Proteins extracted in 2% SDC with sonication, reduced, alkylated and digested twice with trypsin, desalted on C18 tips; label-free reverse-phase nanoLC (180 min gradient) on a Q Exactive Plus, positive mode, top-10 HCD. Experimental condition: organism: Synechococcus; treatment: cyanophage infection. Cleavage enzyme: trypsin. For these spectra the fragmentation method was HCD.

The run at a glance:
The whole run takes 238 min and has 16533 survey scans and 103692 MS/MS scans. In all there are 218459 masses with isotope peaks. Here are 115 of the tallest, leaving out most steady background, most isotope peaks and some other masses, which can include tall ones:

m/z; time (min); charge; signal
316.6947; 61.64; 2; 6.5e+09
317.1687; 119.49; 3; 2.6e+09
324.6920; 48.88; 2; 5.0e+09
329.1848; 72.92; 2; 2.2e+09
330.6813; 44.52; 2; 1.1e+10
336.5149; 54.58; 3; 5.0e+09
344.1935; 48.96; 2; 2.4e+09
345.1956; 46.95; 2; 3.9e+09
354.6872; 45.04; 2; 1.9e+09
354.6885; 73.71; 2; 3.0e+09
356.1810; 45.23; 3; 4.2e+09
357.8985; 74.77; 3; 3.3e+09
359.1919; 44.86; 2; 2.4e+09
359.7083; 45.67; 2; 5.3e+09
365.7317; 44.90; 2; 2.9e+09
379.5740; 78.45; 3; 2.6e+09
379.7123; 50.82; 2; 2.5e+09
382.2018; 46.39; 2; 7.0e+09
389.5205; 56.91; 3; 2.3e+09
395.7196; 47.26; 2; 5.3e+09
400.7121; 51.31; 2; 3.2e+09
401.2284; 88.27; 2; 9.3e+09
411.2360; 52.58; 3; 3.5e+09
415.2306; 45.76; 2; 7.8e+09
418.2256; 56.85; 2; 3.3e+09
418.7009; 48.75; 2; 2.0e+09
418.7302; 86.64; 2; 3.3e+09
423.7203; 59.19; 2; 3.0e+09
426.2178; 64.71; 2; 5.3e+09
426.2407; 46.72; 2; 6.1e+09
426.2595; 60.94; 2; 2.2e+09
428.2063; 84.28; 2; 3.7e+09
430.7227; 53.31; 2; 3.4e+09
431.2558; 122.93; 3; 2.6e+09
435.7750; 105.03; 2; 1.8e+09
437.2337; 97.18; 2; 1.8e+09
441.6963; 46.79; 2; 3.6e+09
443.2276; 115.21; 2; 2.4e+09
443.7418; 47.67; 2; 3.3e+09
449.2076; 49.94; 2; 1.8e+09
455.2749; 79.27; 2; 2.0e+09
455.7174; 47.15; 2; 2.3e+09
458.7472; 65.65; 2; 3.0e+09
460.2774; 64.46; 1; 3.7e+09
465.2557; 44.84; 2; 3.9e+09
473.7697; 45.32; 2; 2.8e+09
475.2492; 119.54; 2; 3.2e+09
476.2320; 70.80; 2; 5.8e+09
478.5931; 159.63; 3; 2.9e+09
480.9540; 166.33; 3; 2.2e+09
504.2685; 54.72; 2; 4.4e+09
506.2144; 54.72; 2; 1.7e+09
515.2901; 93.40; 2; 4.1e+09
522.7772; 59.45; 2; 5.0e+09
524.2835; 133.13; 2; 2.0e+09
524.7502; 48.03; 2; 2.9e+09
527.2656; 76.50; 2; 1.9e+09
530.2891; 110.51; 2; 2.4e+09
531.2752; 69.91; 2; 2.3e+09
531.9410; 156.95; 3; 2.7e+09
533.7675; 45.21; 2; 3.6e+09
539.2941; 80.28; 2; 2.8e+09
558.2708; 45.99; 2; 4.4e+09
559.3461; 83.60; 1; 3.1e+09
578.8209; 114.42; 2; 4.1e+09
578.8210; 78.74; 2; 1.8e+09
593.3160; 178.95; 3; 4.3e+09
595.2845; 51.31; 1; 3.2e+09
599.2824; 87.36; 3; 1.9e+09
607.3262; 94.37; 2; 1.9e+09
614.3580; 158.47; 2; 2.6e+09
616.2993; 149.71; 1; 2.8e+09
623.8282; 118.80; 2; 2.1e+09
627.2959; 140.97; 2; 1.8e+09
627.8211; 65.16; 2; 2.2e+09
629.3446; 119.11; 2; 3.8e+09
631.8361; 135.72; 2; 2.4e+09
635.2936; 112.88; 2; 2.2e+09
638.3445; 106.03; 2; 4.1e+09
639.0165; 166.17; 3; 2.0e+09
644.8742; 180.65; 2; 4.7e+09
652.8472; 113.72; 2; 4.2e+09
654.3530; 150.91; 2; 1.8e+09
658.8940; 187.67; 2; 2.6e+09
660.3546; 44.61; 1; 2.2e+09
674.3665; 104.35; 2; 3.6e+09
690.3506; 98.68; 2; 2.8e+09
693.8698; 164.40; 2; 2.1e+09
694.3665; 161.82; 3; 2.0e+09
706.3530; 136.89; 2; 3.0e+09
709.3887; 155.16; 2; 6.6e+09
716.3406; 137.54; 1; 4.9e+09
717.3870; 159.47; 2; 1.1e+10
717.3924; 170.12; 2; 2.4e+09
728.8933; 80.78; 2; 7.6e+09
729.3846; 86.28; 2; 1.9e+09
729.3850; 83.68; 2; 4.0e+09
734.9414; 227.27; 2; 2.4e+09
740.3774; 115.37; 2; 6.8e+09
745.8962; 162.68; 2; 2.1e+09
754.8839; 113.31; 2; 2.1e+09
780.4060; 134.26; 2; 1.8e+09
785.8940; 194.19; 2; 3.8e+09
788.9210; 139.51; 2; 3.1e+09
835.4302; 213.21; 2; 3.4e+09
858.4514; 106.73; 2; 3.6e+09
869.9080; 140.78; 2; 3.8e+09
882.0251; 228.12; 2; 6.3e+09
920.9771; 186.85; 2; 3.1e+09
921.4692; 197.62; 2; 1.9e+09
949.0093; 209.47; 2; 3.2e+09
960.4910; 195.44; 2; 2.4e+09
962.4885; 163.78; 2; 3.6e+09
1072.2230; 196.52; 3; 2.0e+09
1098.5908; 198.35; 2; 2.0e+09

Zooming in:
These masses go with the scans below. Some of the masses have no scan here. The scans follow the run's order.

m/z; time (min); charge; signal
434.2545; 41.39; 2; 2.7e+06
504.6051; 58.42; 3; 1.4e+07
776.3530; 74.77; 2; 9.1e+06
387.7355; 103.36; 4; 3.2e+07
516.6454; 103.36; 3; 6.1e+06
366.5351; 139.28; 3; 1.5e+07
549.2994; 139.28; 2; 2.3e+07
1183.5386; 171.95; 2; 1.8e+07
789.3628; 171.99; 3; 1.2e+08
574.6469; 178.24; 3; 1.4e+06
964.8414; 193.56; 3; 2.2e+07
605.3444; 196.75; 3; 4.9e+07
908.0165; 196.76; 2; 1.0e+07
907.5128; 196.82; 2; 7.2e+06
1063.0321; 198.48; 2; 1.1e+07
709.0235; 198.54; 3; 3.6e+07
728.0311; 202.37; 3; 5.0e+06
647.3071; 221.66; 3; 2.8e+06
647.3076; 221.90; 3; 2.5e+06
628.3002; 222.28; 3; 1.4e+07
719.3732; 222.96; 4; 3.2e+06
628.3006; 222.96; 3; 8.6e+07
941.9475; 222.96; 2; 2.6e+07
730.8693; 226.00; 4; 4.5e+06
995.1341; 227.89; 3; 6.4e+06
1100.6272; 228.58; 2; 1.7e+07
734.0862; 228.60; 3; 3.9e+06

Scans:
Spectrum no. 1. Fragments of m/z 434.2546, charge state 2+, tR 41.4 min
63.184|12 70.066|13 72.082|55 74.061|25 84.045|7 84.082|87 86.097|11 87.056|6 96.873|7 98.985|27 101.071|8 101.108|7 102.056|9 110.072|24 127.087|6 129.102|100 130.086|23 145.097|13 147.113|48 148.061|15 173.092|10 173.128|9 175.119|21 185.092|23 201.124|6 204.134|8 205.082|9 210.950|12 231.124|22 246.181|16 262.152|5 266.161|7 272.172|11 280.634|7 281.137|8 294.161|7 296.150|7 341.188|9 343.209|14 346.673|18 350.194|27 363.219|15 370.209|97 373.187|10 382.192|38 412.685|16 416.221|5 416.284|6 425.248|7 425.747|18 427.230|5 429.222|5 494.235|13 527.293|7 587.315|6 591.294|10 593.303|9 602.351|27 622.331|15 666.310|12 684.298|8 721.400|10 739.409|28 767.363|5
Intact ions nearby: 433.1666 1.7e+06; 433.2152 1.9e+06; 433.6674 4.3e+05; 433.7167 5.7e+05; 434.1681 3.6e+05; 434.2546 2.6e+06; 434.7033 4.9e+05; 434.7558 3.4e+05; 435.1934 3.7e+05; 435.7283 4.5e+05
Likeliest peptide: KHADAVVK [95%]
Labelled peaks: 129.102 y1-H2O, 370.209 y7++, 84.082 immonium K-NH3, 72.082 immonium V, 147.113 y1, 739.409 y7, 602.351 y6, 110.072 immonium H, 130.086 y1-NH3, 425.747 precursor-NH3++, 246.181 y2, 622.331 b6, 721.400 b7, 266.161 b2, 425.248 precursor-H2O++, 101.108 a1, 416.284 y4

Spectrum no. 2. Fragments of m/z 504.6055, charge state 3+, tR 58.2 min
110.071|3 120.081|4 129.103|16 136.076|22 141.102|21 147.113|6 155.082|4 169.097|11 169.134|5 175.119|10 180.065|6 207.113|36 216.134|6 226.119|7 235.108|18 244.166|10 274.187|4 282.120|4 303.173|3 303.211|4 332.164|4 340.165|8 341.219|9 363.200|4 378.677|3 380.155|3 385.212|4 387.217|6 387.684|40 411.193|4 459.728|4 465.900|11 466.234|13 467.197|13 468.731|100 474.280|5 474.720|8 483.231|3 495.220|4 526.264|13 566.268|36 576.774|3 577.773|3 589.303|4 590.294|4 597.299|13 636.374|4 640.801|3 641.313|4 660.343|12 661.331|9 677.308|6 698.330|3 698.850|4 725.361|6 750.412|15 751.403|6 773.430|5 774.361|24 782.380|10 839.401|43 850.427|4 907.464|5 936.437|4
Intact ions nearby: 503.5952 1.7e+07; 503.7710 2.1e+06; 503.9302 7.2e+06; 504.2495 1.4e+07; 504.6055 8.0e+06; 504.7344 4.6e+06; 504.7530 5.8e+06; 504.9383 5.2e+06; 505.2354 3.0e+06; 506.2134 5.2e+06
Likeliest peptide: (+57.02)-SHANVPVNTYKPK [50%]; else SH(+57.02)ANVPVNTYKPK [20%]
Too few site-determining ions to place the modification firmly.
Labelled peaks for the first candidate: 566.268 b5, 136.076 immonium Y, 129.103 y1-H2O, 750.412 y6, 467.197 b4, 244.166 y2, 147.113 y1, 387.217 y10+++, 636.374 y5, 282.120 b2, 332.164 b6++, 110.071 immonium H

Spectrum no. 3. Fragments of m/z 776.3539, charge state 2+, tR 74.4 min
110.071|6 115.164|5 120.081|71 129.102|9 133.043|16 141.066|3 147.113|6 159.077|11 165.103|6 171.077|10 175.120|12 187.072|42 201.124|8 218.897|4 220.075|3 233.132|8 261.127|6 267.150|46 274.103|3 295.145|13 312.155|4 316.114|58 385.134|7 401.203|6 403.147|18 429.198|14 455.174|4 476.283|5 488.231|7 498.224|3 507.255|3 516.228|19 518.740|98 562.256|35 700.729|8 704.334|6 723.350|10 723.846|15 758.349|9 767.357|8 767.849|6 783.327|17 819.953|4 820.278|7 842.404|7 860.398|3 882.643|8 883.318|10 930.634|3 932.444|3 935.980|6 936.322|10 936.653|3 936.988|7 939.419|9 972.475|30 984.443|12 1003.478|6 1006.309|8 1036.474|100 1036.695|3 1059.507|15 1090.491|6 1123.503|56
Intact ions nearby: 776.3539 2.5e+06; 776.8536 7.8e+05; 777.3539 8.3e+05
Likeliest peptide: GEEISPGVM(+15.99)ESSASR [99%]
Labelled peaks: 1036.474 y10, 518.740 y10++, 316.114 b3, 1123.503 y11, 187.072 b2, 562.256 y11++, 972.475 y10-CH4SO, 516.228 b5, 783.327 y7, 1059.507 y11-CH4SO, 429.198 b4, 175.120 y1, 159.077 a2, 939.419 y9, 201.124 IS internal, 401.203 a4, 507.255 y5, 498.224 b5-H2O

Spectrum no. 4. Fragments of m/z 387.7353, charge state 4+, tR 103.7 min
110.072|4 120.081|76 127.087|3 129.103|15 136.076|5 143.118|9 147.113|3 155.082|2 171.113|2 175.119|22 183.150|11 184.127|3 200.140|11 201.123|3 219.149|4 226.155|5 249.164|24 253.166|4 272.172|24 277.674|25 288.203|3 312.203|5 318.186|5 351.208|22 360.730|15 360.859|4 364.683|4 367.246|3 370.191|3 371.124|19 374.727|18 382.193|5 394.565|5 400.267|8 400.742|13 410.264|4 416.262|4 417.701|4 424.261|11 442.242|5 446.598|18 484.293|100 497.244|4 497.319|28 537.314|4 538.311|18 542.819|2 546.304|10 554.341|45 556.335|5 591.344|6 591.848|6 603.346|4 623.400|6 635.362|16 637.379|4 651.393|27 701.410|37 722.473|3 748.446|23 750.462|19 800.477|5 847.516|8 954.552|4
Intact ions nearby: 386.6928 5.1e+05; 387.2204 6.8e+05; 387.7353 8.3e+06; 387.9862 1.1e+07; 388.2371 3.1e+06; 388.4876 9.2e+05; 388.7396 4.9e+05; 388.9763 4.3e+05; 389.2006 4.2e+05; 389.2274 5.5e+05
Likeliest peptide: PLRPGGGIVFGPKPR [99%]
Labelled peaks: 484.293 y14+++, 120.081 immonium F, 554.341 y5, 701.410 y6, 497.319 y4, 277.674 y5++, 272.172 y2, 249.164 y4++, 748.446 b8, 351.208 y6++, 175.119 y1, 374.727 b8++, 446.598 y13+++, 635.362 b7, 400.742 y7++, 183.150 a2, 424.261 b9++, 143.118 GI-CO internal, 400.267 y3, 847.516 b9, 591.848 y12++ isotope, 591.344 y12++, 226.155 PK internal, 394.565 y12+++, 800.477 y7, 318.186 b7++, 537.314 y5-NH3, 127.087 PG-CO internal, 367.246 b3, 184.127 b3++, 542.819 y11++, 155.082 PG internal, 171.113 GI internal

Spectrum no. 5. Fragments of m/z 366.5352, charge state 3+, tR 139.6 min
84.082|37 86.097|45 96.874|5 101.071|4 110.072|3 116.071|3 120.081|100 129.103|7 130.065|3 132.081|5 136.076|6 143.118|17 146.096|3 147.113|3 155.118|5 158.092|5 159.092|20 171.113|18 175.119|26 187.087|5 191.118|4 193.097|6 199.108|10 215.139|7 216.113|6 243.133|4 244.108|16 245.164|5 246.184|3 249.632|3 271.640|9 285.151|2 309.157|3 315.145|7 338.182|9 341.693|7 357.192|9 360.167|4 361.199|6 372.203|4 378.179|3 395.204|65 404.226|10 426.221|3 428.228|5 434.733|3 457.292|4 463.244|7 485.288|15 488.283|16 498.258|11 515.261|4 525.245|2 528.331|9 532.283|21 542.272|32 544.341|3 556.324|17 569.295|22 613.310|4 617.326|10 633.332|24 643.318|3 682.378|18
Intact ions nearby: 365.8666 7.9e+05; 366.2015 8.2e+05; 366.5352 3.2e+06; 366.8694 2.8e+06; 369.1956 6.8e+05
Likeliest peptide: KWGLAFGYR [99%]
Labelled peaks: 120.081 immonium F, 395.204 y3, 86.097 immonium L/I, 84.082 immonium K-NH3, 542.272 y4, 175.119 y1, 159.092 immonium W, 171.113 GL internal, 143.118 GL-CO internal, 556.324 b5, 244.108 WG internal, 485.288 b4, 357.192 WGL internal, 338.182 y2, 271.640 y4++, 528.331 a5, 136.076 immonium Y, 216.113 WG-CO internal, 158.092 b2++, 428.228 WGLA internal, 372.203 b3, 457.292 a4, 613.310 y5, 378.179 y3-NH3, 525.245 y4-NH3

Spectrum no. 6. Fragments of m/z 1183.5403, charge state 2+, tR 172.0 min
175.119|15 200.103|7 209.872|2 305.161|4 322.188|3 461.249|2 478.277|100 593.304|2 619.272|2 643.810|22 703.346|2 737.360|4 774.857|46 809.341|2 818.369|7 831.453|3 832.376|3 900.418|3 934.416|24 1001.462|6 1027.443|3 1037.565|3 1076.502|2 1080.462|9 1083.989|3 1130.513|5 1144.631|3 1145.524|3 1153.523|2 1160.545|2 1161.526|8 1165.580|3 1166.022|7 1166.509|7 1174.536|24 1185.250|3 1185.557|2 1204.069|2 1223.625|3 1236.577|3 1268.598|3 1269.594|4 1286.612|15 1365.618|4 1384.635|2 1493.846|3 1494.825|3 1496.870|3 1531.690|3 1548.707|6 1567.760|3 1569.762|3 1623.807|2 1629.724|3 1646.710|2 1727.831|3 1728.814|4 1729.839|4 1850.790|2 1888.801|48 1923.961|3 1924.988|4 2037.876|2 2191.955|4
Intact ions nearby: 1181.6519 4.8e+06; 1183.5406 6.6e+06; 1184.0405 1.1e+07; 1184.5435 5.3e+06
Likeliest peptide: AQLGEGFDFDRETYGSDGVFR [99%]
Labelled peaks: 478.277 y4, 1888.801 b17, 774.857 y13++, 934.416 y16++, 1174.536 precursor-H2O++, 643.810 y11++, 1286.612 y11, 175.119 y1, 1080.462 b10, 200.103 b2, 818.369 b8, 1001.462 y9, 1548.707 y13, 1130.513 y10, 1365.618 b12, 305.161 y2-NH3, 737.360 y7, 1269.594 y11-NH3, 2191.955 b20, 1268.598 y11-H2O, 900.418 y8, 1027.443 y18++, 322.188 y2, 832.376 y14++, 1531.690 y13-NH3, 1083.989 y19++, 1629.724 b14, 1850.790 y16-NH3, 1646.710 y14-NH3, 703.346 b7, 461.249 y4-NH3, 593.304 y5

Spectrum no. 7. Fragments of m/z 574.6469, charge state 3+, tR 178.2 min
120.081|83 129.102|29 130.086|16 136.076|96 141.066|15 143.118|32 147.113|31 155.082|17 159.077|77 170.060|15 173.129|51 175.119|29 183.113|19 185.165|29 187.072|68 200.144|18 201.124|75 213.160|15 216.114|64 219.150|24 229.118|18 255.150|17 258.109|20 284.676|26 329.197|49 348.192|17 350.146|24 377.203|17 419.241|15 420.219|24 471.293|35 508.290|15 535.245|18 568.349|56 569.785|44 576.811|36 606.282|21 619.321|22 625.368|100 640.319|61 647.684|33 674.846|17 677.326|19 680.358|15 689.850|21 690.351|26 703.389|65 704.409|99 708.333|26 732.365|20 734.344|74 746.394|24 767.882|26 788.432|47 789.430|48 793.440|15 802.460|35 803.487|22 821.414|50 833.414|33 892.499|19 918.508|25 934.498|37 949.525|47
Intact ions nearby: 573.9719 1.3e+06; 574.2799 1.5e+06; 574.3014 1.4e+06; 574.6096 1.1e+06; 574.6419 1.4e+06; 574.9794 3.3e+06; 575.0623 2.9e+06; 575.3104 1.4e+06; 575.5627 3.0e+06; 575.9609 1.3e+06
Likeliest peptide: GDALDHVLLYGPPGLGK [99%]
Labelled peaks: 625.368 y7, 136.076 immonium Y, 568.349 y6, 821.414 b8, 789.430 y8 isotope, 788.432 y8, 934.498 b9, 471.293 y5, 147.113 y1, 129.102 y1-H2O, 284.676 y6++, 708.333 b7, 674.846 b13++, 130.086 y1-NH3
Probable co-eluting peptide: SIFVGNLPFR, 2+, precursor 575.33. Ions: 175.119 y1, 201.124 b2, 348.192 b3, 419.241 y3, 703.389 y6, 802.460 y7, 949.525 y8

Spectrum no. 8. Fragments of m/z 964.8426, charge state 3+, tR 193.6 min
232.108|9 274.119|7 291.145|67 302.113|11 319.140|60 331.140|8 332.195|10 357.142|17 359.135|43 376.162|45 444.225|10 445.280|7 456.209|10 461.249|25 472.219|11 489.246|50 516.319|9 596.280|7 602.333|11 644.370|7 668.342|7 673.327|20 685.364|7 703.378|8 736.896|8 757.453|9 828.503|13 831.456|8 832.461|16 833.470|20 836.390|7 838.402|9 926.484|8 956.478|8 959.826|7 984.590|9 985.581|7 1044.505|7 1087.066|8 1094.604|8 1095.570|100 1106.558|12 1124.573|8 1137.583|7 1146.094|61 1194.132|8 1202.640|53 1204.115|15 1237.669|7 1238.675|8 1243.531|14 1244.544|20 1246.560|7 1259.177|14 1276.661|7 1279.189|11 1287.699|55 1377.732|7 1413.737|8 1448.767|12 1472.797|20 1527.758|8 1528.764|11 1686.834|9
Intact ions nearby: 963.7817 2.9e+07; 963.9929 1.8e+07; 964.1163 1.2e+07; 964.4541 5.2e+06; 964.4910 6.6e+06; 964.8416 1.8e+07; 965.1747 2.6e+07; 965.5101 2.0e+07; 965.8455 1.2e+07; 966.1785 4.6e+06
Likeliest peptide: none found

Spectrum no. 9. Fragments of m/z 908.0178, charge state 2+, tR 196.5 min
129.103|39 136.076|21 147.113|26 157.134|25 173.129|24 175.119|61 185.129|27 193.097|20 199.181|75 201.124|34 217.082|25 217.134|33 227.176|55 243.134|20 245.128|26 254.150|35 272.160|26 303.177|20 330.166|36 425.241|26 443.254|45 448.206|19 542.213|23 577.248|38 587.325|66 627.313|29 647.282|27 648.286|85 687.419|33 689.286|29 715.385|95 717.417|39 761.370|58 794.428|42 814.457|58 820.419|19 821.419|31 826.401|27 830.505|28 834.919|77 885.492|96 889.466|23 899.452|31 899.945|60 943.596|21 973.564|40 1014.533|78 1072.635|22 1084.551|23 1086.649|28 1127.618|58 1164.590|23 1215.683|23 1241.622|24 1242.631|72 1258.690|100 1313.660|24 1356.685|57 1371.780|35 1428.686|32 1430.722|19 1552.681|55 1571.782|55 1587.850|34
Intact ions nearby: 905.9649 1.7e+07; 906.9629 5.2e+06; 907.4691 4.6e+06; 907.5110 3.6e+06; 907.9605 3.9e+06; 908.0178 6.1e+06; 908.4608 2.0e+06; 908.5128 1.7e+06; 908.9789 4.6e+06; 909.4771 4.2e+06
Likeliest peptide: ILSELGEELLAEELKK at M+1 [99%]
Labelled peaks: 1258.690 y11, 199.181 a2, 227.176 b2, 443.254 b4, 794.428 y14++, 129.103 y1-H2O, 717.417 y6, 330.166 LSE internal, 1371.780 y12, 1587.850 y14, 830.505 y7, 425.241 b4-H2O, 147.113 y1, 1072.635 y9, 943.596 y8

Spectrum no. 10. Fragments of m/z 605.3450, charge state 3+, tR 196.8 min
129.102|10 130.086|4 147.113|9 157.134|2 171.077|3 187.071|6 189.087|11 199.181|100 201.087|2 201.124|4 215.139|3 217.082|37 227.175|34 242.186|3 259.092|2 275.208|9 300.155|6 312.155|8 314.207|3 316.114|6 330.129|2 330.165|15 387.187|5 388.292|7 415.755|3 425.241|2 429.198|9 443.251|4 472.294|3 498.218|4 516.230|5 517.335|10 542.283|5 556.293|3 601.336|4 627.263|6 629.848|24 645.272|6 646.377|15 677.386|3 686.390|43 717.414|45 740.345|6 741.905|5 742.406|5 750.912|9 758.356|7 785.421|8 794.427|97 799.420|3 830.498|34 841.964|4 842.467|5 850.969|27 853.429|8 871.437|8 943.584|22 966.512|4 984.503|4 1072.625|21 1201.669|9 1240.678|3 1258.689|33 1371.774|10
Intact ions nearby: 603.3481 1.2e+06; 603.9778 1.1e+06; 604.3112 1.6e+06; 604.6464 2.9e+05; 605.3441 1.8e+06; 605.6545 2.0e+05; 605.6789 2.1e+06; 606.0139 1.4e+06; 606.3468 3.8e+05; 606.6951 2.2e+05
Likeliest peptide: ILSELGEELLAEELKK [99%]
Labelled peaks: 199.181 a2, 794.427 y14++, 717.414 y6, 686.390 y12++, 217.082 SE internal, 830.498 y7, 227.175 b2, 1258.689 y11, 850.969 y15++, 629.848 y11++, 943.584 y8, 1072.625 y9, 330.165 LSE internal, 646.377 y5, 189.087 SE-CO internal, 1371.774 y12, 517.335 y4, 129.102 y1-H2O, 750.912 y13++, 275.208 y2, 147.113 y1, 1201.669 y10, 429.198 ELGE internal, 312.155 LSE-H2O internal, 853.429 b8-H2O, 871.437 b8, 785.421 y14-H2O++, 388.292 y3, 187.071 GE internal, 316.114 GEE internal, 300.155 ELG internal, 842.467 y15-H2O++ isotope, 742.406 y13-H2O++ isotope, 741.905 y13-H2O++, 387.187 SELG internal, 841.964 y15-H2O++, 130.086 y1-NH3, 966.512 b9-H2O, 443.251 b4, 201.124 LS internal, 601.336 y10++, 314.207 b3, 242.186 LK internal, 677.386 y12-H2O++, 472.294 y8++, 1240.678 y11-H2O, 415.755 y7++, 259.092 EE internal, 425.241 b4-H2O, 330.129 AEE internal, 201.087 AE internal

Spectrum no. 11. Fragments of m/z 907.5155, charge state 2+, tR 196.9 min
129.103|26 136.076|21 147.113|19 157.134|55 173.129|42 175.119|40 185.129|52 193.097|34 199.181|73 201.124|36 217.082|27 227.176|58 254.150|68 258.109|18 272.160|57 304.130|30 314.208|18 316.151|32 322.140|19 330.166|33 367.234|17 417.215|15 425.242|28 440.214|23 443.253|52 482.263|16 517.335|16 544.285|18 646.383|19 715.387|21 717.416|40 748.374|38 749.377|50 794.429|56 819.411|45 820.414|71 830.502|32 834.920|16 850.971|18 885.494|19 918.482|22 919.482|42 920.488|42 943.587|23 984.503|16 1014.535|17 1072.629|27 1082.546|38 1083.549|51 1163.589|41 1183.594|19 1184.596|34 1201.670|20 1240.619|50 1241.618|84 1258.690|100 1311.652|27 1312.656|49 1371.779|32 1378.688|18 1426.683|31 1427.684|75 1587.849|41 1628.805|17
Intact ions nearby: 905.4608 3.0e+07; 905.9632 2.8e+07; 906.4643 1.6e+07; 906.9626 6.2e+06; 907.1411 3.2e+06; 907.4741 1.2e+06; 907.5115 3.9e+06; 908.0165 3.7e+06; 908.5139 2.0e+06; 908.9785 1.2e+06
The same neutral mass as scan 10, in a different charge state and at about the same time. The peaks in common include scan 10's y7, y8, y9, y10, y11, y12, y14++ and y15++.
Likeliest peptide: ILSELGEELLAEELKK [99%]
Labelled peaks: 1258.690 y11, 199.181 a2, 227.176 b2, 794.429 y14++, 443.253 b4, 1587.849 y14, 717.416 y6, 330.166 LSE internal, 830.502 y7, 1371.779 y12, 425.242 b4-H2O, 1072.629 y9, 129.103 y1-H2O, 943.587 y8, 1201.670 y10, 646.383 y5, 147.113 y1, 850.971 y15++, 314.208 b3, 517.335 y4

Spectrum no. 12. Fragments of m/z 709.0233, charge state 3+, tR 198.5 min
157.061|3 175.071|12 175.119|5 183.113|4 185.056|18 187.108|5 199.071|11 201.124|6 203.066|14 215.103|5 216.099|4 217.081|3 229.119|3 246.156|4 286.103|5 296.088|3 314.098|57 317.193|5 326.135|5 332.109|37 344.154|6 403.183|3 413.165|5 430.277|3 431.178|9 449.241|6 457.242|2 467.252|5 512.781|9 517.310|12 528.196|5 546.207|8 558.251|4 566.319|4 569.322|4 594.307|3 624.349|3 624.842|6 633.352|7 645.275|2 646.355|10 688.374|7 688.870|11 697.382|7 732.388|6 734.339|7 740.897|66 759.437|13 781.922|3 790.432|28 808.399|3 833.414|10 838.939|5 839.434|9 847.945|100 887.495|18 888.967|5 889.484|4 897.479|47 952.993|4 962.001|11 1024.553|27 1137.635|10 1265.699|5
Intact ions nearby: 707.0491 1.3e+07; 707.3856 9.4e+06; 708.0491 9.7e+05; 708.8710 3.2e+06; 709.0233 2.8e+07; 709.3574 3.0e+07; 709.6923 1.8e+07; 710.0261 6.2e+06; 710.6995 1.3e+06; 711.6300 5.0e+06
Likeliest peptide: DSEVDVSQQLHQLESLAAR [99%]
Labelled peaks: 847.945 y15++, 740.897 y13++, 314.098 b3-H2O, 897.479 y16++, 332.109 b3, 790.432 y14++, 1024.553 y9, 887.495 y8, 185.056 b2-H2O, 203.066 b2, 759.437 y7, 175.071 a2, 517.310 y5, 688.870 y12-NH3++, 962.001 y17++, 199.071 SE-H2O internal, 1137.635 y10, 646.355 y6, 839.434 y15-NH3++, 431.178 b4, 512.781 y9++, 546.207 b5, 697.382 y12++, 688.374 y12-H2O++, 633.352 y11++, 344.154 SQQ internal, 732.388 y13-NH3++, 624.842 y11-NH3++, 201.124 SL internal, 413.165 b4-H2O, 175.119 y1, 317.193 y3, 888.967 y16-NH3++, 1265.699 y11, 215.103 VD internal, 528.196 b5-H2O, 838.939 y15-H2O++, 187.108 VS internal, 183.113 SL-H2O internal, 952.993 y17-H2O++, 569.322 y10++, 216.099 SQ internal, 246.156 y2, 217.081 SE internal, 624.349 y11-H2O++, 403.183 a4, 781.922 y14-NH3++, 430.277 y4, 229.119 EV internal, 645.275 b6, 457.242 SQQL internal

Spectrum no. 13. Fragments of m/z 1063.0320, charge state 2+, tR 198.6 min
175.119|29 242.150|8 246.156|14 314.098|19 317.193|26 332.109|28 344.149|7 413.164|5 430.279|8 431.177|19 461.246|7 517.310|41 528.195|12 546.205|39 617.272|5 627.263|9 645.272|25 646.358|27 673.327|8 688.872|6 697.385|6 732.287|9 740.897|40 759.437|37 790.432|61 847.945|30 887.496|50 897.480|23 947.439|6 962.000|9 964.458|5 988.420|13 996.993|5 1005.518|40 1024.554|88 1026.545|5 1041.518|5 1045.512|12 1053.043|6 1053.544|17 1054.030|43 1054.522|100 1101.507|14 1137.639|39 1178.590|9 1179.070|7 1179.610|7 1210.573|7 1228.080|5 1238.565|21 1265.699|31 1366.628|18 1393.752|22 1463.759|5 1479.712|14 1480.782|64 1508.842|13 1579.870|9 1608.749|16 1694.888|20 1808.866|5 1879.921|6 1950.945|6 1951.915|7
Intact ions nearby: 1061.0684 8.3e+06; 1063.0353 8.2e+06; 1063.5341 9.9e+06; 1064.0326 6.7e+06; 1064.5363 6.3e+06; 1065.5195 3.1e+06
The same neutral mass as scan 12, at another charge and at about the same time. Shared peaks include scan 12's y10, y11, y12++, y13++, y14++, y15++, y16++ and y17++.
Likeliest peptide: DSEVDVSQQLHQLESLAAR [99%]
Labelled peaks: 1054.522 precursor-NH3++, 1024.554 y9, 1480.782 y13, 790.432 y14++, 887.496 y8, 1054.030 precursor-H2O++, 517.310 y5, 740.897 y13++, 1005.518 y18++, 1137.639 y10, 546.205 b5, 759.437 y7, 1265.699 y11, 847.945 y15++, 175.119 y1, 332.109 b3, 646.358 y6, 317.193 y3, 645.272 b6, 897.480 y16++, 1393.752 y12, 1238.565 b11, 1694.888 y15, 314.098 b3-H2O, 431.177 b4, 1366.628 b12, 1608.749 b14, 246.156 y2, 1479.712 b13, 1101.507 b10, 988.420 b9, 528.195 b5-H2O, 1579.870 y14, 627.263 b6-H2O, 962.000 y17++, 242.150 QL internal, 430.279 y4, 1210.573 a11, 697.385 y12++, 1950.945 b18, 1879.921 b17, 688.872 y12-NH3++, 1463.759 y13-NH3, 413.164 b4-H2O, 1808.866 b16

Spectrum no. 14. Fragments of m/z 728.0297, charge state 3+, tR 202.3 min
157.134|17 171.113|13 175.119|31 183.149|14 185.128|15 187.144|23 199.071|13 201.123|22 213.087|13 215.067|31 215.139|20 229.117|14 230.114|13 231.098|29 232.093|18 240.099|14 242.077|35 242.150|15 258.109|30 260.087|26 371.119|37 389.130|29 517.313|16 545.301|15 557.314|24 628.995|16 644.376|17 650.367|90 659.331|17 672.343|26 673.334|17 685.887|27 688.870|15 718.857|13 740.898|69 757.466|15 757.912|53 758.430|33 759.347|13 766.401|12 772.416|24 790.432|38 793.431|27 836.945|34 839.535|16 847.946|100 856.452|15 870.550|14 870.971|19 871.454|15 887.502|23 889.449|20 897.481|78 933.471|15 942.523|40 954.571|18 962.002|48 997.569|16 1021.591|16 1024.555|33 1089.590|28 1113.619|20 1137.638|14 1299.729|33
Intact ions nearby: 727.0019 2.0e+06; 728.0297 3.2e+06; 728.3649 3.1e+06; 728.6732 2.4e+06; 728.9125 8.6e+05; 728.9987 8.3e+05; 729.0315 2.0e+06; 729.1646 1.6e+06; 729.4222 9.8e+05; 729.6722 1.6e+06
Likeliest peptide: (+57.02)-DSEVDVSQQLHQLESLAAR [50%]; else D(+57.02)SEVDVSQQLHQLESLAAR [20%]
Too few site-determining ions to place the modification firmly.
Labelled peaks for the first candidate: 847.946 y15++, 897.481 y16++, 740.898 y13++, 962.002 y17++, 790.432 y14++, 371.119 b3-H2O, 242.077 b2-H2O, 1024.555 y9, 175.119 y1, 389.130 b3, 260.087 b2, 887.502 y8, 232.093 a2, 517.313 y5, 688.870 y12-NH3++, 1137.638 y10

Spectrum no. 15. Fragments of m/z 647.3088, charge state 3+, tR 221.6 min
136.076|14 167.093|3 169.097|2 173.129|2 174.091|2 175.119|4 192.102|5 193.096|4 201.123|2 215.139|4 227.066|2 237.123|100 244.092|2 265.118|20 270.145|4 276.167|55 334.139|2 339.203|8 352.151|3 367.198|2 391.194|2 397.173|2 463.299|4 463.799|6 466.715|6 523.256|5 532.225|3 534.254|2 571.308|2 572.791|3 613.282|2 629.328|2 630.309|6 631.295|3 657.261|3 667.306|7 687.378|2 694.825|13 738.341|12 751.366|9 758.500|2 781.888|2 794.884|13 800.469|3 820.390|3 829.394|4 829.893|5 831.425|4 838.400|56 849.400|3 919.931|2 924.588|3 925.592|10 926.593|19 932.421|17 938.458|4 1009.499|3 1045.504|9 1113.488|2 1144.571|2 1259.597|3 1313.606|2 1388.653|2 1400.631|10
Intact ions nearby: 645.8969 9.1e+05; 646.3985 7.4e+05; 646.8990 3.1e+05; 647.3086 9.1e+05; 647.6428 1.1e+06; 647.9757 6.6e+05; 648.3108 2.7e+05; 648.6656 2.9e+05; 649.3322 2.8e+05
Likeliest peptide: TYSSLEDVIH(+57.02)AFEDTR [90%]
Labelled peaks: 237.123 a2, 838.400 y14++, 276.167 y2, 265.118 b2, 932.421 y7, 136.076 immonium Y, 794.884 y13++, 694.825 y11++, 738.341 y6, 1045.504 y8, 751.366 y12++, 667.306 y5, 630.309 y10++, 466.715 y7++, 829.893 y14-NH3++, 523.256 y8++, 175.119 y1, 829.394 y14-H2O++, 572.791 y9++, 352.151 b3, 1259.597 y10, 173.129 SL-CO internal, 391.194 y3, 919.931 y15++, 201.123 SL internal, 334.139 b3-H2O, 534.254 b5-H2O, 1388.653 y11, 1144.571 y9

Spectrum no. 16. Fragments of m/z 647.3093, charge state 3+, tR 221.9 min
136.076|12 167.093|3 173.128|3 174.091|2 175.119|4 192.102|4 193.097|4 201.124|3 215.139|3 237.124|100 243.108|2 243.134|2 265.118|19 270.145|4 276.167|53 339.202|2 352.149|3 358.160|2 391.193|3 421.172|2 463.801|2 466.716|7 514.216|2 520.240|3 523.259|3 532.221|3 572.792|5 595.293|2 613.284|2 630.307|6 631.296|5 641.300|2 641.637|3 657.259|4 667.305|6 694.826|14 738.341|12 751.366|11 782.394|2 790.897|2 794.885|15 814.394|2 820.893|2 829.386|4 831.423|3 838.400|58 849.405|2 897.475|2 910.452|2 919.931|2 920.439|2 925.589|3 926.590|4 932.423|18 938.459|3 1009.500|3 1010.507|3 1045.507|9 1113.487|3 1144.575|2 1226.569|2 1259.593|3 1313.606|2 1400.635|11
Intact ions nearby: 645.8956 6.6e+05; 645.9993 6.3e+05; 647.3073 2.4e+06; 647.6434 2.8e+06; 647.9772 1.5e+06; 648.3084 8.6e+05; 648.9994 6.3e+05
Same precursor as scan 15 and at about the same time. Recurring here: that scan's y9++, y10, y10++, y11++, y12++, y13++, y14++ and y15++.
Likeliest peptide: TYSSLEDVIH(+57.02)AFEDTR [90%]
Labelled peaks: 237.124 a2, 838.400 y14++, 276.167 y2, 265.118 b2, 932.423 y7, 794.885 y13++, 694.826 y11++, 738.341 y6, 136.076 immonium Y, 751.366 y12++, 1045.507 y8, 466.716 y7++, 667.305 y5, 630.307 y10++, 572.792 y9++, 175.119 y1, 352.149 b3, 215.139 LE-CO internal, 523.259 y8++, 1259.593 y10, 391.193 y3, 641.637 precursor-NH3+++, 201.124 SL internal, 173.128 SL-CO internal, 520.240 y4, 920.439 y15++ isotope, 243.134 LE internal, 1144.575 y9, 641.300 precursor-H2O+++, 358.160 LED internal, 919.931 y15++, 421.172 b4-H2O

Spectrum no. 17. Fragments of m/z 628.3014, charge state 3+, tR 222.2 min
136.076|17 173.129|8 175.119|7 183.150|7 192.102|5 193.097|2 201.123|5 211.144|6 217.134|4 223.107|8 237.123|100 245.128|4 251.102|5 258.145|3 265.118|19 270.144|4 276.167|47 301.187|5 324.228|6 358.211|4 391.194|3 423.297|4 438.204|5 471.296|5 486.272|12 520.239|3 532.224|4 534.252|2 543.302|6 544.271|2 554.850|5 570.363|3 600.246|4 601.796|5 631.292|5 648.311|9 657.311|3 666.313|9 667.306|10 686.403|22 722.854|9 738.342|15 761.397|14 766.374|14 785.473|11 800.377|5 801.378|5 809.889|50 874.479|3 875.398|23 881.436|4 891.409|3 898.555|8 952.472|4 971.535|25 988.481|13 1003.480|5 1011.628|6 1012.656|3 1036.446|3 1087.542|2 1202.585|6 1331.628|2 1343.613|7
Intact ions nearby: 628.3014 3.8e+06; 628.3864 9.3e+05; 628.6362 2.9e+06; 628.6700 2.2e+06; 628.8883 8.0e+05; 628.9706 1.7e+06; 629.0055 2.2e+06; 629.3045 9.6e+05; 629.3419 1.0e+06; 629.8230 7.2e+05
Against scan 15, this peptide measures about 57.02 Da lighter. Recurring here: that scan's b2, y1, y2, y3, y5 and y6. Shifted by that mass, divided by the ion's charge: scan 15's y7 to 875.398, y7++ to 438.204, y8 to 988.481, y9 to 1087.542, y9++ to 544.271.
Likeliest peptide: TYSSLEDVIHAFEDTR [99%]
Labelled peaks: 237.123 a2, 809.889 y14++, 276.167 y2, 875.398 y7, 265.118 b2, 136.076 immonium Y, 738.342 y6, 766.374 y13++, 988.481 y8, 667.306 y5, 666.313 y11++, 722.854 y12++, 173.129 SL-CO internal, 223.107 YS-CO internal, 175.119 y1, 1202.585 y10, 601.796 y10++, 801.378 y14-NH3++, 201.123 SL internal, 438.204 y7++, 251.102 YS internal, 891.409 y15++, 657.311 y11-H2O++, 391.194 y3, 520.239 y4, 1087.542 y9, 1331.628 y11, 544.271 y9++, 534.252 b5-H2O

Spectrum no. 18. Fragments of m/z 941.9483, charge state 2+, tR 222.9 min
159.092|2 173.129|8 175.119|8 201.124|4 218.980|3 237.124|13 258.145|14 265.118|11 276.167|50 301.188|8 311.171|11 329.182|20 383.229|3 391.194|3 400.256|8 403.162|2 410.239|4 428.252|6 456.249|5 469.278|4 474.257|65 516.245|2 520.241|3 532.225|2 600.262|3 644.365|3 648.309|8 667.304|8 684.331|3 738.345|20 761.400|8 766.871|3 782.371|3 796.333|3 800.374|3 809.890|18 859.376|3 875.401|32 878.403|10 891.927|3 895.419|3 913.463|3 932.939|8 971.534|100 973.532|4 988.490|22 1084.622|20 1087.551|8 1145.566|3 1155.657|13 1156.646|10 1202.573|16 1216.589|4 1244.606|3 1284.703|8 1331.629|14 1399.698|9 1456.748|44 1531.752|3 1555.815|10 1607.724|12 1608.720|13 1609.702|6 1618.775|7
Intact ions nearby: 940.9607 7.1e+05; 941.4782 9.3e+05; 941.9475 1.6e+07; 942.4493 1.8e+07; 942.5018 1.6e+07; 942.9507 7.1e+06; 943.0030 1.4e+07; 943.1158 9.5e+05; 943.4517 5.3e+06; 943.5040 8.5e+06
The same neutral mass as scan 17, at another charge. Shared peaks include that scan's y5, y6, y7, y8, y9, y10, y11 and y14++.
Likeliest peptide: TYSSLEDVIHAFEDTR [99%]
Labelled peaks: 276.167 y2, 875.401 y7, 988.490 y8, 738.345 y6, 809.890 y14++, 1202.573 y10, 1331.629 y11, 237.124 a2, 1608.720 b14 isotope, 1607.724 b14, 265.118 b2, 932.939 precursor-H2O++, 1087.551 y9, 667.304 y5, 175.119 y1, 1618.775 y14, 1216.589 b11, 1531.752 y13, 895.419 b8, 796.333 b7, 520.241 y4, 1145.566 b10, 391.194 y3
Probable co-eluting peptide: SLGAVGDEALPILC(+57.02)EALR, 2+, precursor 942.50. Ions: 201.124 b2, 258.145 b3, 329.182 b4, 428.252 b5, 761.400 y6, 800.374 b9, 913.463 b10, 971.534 y8, 1084.622 y9, 1155.657 y10, 1284.703 y11, 1456.748 y13, 1555.815 y14

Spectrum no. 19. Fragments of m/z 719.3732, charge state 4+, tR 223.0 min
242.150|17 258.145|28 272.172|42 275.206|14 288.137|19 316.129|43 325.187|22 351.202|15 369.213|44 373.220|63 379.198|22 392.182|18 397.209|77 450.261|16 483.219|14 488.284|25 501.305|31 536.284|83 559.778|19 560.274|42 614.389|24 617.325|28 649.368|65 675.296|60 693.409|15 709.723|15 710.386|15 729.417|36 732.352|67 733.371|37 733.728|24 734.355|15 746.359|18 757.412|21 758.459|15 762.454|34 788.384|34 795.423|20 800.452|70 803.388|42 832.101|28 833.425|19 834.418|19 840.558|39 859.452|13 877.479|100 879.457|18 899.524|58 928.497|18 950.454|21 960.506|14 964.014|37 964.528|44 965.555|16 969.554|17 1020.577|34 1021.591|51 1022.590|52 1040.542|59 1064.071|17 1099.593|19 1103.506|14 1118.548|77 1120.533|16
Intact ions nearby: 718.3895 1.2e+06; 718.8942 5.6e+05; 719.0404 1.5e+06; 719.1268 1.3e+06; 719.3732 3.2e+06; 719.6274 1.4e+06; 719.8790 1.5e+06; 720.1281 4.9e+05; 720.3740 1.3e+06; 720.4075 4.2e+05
Likeliest peptide: no confident match

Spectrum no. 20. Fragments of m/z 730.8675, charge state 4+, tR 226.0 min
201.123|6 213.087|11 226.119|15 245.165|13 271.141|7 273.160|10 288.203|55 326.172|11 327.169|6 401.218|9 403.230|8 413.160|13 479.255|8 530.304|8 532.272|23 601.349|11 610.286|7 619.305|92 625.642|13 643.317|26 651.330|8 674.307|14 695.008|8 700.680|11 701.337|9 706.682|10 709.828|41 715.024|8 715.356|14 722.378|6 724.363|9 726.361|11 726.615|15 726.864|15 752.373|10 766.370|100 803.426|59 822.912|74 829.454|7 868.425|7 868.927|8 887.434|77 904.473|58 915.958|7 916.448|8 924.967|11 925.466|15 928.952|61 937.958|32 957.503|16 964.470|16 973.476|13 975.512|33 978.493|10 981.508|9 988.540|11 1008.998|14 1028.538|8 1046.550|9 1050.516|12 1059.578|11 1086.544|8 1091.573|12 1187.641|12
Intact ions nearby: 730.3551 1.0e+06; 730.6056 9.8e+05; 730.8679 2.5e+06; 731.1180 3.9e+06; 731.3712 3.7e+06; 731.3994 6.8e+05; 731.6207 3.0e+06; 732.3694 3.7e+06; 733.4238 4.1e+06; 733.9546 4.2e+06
Likeliest peptide: MGSHPSLATAEHGAALLETAATALSEDLR [99%]
Labelled peaks: 766.370 b16++, 619.305 y5, 887.434 b18++, 822.912 b17++, 928.952 b19-H2O++, 803.426 y7, 904.473 y8, 288.203 y2, 709.828 b15++, 975.512 y9, 937.958 b19++, 532.272 y4, 957.503 y9-H2O, 964.470 b20-H2O++, 726.615 precursor-NH3++++, 726.864 precursor-NH3++++ isotope, 674.307 b14++, 715.356 y6-NH3, 1008.998 b21++, 413.160 b4, 625.642 b19+++, 973.476 b20++, 1050.516 b22-H2O++, 726.361 precursor-H2O++++, 706.682 b22+++, 1046.550 y10, 403.230 y3, 1028.538 y10-H2O, 479.255 y9-H2O++, 610.286 b12++, 201.123 SL internal

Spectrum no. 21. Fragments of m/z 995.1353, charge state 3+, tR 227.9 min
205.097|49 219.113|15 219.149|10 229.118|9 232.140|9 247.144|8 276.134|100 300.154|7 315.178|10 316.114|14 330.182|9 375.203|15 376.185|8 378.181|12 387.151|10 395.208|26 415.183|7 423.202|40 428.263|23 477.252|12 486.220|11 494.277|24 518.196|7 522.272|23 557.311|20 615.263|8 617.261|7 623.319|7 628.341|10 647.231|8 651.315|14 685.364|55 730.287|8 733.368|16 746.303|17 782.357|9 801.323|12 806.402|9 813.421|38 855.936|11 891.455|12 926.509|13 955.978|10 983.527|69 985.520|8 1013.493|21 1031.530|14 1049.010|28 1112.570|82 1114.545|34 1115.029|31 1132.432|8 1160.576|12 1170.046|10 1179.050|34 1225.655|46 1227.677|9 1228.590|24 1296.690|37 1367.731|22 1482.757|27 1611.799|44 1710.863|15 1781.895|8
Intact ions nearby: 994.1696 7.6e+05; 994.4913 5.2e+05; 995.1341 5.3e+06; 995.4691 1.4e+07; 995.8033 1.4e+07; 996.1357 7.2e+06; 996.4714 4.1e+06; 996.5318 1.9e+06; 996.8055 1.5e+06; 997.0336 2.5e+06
Likeliest peptide: no reliable match

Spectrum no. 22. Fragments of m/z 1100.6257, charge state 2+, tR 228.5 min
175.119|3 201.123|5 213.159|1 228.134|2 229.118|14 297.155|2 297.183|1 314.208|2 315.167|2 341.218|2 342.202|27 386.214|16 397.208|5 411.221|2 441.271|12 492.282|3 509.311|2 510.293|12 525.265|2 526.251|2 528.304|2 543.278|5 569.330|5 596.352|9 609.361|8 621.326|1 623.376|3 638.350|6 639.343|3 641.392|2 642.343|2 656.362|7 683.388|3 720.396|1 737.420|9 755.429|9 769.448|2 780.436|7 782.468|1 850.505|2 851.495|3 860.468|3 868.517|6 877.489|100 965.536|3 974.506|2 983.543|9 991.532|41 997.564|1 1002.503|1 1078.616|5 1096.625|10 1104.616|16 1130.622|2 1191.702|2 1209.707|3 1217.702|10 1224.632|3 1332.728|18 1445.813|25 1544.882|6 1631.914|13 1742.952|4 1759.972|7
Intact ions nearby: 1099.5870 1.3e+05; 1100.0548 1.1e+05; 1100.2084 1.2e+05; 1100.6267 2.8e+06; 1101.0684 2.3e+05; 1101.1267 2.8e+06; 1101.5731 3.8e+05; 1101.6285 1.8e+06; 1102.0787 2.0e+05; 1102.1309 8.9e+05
Likeliest peptide: DLLVQSVLDLINPPSPLPNR [99%]
Labelled peaks: 877.489 y8, 991.532 y9, 342.202 b3, 1445.813 y13, 1332.728 y12, 1104.616 y10, 386.214 y3, 229.118 b2, 1631.914 y15, 441.271 b4, 1096.625 b10, 1217.702 y11, 983.543 b9, 737.420 b7-H2O, 596.352 y5, 755.429 b7, 1759.972 y16, 656.362 b6, 780.436 y7, 868.517 b8, 1544.882 y14, 638.350 b6-H2O, 1078.616 b10-H2O, 569.330 b5, 201.123 a2, 1742.952 y16-NH3, 1209.707 b11, 851.495 b8-NH3, 492.282 PPSPL internal, 683.388 y6, 860.468 y8-NH3, 965.536 b9-H2O, 175.119 y1, 850.505 b8-H2O, 297.155 VQS-H2O internal, 315.167 VQS internal, 341.218 LVQ internal, 228.134 VQ internal, 974.506 y9-NH3, 1191.702 b11-H2O, 314.208 a3, 213.159 LV internal

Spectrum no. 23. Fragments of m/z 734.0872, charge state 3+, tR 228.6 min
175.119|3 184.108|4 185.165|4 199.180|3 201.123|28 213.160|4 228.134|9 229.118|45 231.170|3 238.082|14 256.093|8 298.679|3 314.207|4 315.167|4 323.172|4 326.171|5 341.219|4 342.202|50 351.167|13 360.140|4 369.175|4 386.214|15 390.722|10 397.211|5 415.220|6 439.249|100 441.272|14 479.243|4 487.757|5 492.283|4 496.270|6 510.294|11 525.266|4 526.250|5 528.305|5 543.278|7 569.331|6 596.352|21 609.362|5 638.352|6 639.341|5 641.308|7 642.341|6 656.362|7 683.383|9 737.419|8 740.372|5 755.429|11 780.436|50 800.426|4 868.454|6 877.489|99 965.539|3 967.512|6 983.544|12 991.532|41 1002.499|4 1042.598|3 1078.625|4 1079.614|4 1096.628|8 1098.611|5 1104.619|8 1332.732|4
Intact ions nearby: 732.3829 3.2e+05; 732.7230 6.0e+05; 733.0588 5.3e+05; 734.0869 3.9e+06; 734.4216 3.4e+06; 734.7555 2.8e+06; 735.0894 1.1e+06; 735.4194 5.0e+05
Same neutral mass as scan 22, at another charge and at about the same time. Shared peaks include that scan's y3, y5, y6, y7, y8, y9, y10 and y12.
Likeliest peptide: DLLVQSVLDLINPPSPLPNR [99%]
Labelled peaks: 439.249 y8++, 877.489 y8, 780.436 y7, 342.202 b3, 229.118 b2, 991.532 y9, 201.123 a2, 596.352 y5, 386.214 y3, 441.272 b4, 983.544 b9, 755.429 b7, 390.722 y7++, 683.383 y6, 228.134 VQ internal, 737.419 b7-H2O, 1096.628 b10, 1104.619 y10, 656.362 b6, 496.270 y9++, 569.331 b5, 638.352 b6-H2O, 415.220 SVLD internal, 639.341 b6-NH3, 487.757 y9-NH3++, 315.167 VQS internal, 492.283 PPSPL internal, 341.219 LVQ internal, 314.207 a3, 185.165 LV-CO internal, 1332.732 y12, 1078.625 b10-H2O, 213.160 LV internal, 175.119 y1, 965.539 b9-H2O, 298.679 y5++

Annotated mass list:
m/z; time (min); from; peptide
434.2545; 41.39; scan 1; KHADAVVK
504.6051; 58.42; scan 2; (+57.02)-SHANVPVNTYKPK (uncertain)
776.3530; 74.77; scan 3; GEEISPGVM(+15.99)ESSASR
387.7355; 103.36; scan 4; PLRPGGGIVFGPKPR
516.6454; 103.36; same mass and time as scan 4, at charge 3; PLRPGGGIVFGPKPR
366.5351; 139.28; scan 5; KWGLAFGYR
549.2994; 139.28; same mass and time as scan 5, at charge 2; KWGLAFGYR
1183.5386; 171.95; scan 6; AQLGEGFDFDRETYGSDGVFR
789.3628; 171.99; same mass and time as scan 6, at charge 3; AQLGEGFDFDRETYGSDGVFR
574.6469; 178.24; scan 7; GDALDHVLLYGPPGLGK
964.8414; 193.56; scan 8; unlabelled
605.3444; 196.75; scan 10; ILSELGEELLAEELKK
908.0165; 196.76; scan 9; ILSELGEELLAEELKK at M+1
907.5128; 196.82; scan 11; ILSELGEELLAEELKK
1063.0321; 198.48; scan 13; DSEVDVSQQLHQLESLAAR
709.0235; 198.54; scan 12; DSEVDVSQQLHQLESLAAR
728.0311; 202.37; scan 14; (+57.02)-DSEVDVSQQLHQLESLAAR (only a guess)
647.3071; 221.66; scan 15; TYSSLEDVIH(+57.02)AFEDTR
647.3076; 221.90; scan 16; TYSSLEDVIH(+57.02)AFEDTR
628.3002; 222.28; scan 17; TYSSLEDVIHAFEDTR
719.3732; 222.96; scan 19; unlabelled
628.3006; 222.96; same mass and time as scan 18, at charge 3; TYSSLEDVIHAFEDTR
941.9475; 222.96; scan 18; TYSSLEDVIHAFEDTR
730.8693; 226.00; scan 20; MGSHPSLATAEHGAALLETAATALSEDLR
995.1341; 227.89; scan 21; unlabelled
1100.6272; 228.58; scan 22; DLLVQSVLDLINPPSPLPNR
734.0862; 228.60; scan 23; DLLVQSVLDLINPPSPLPNR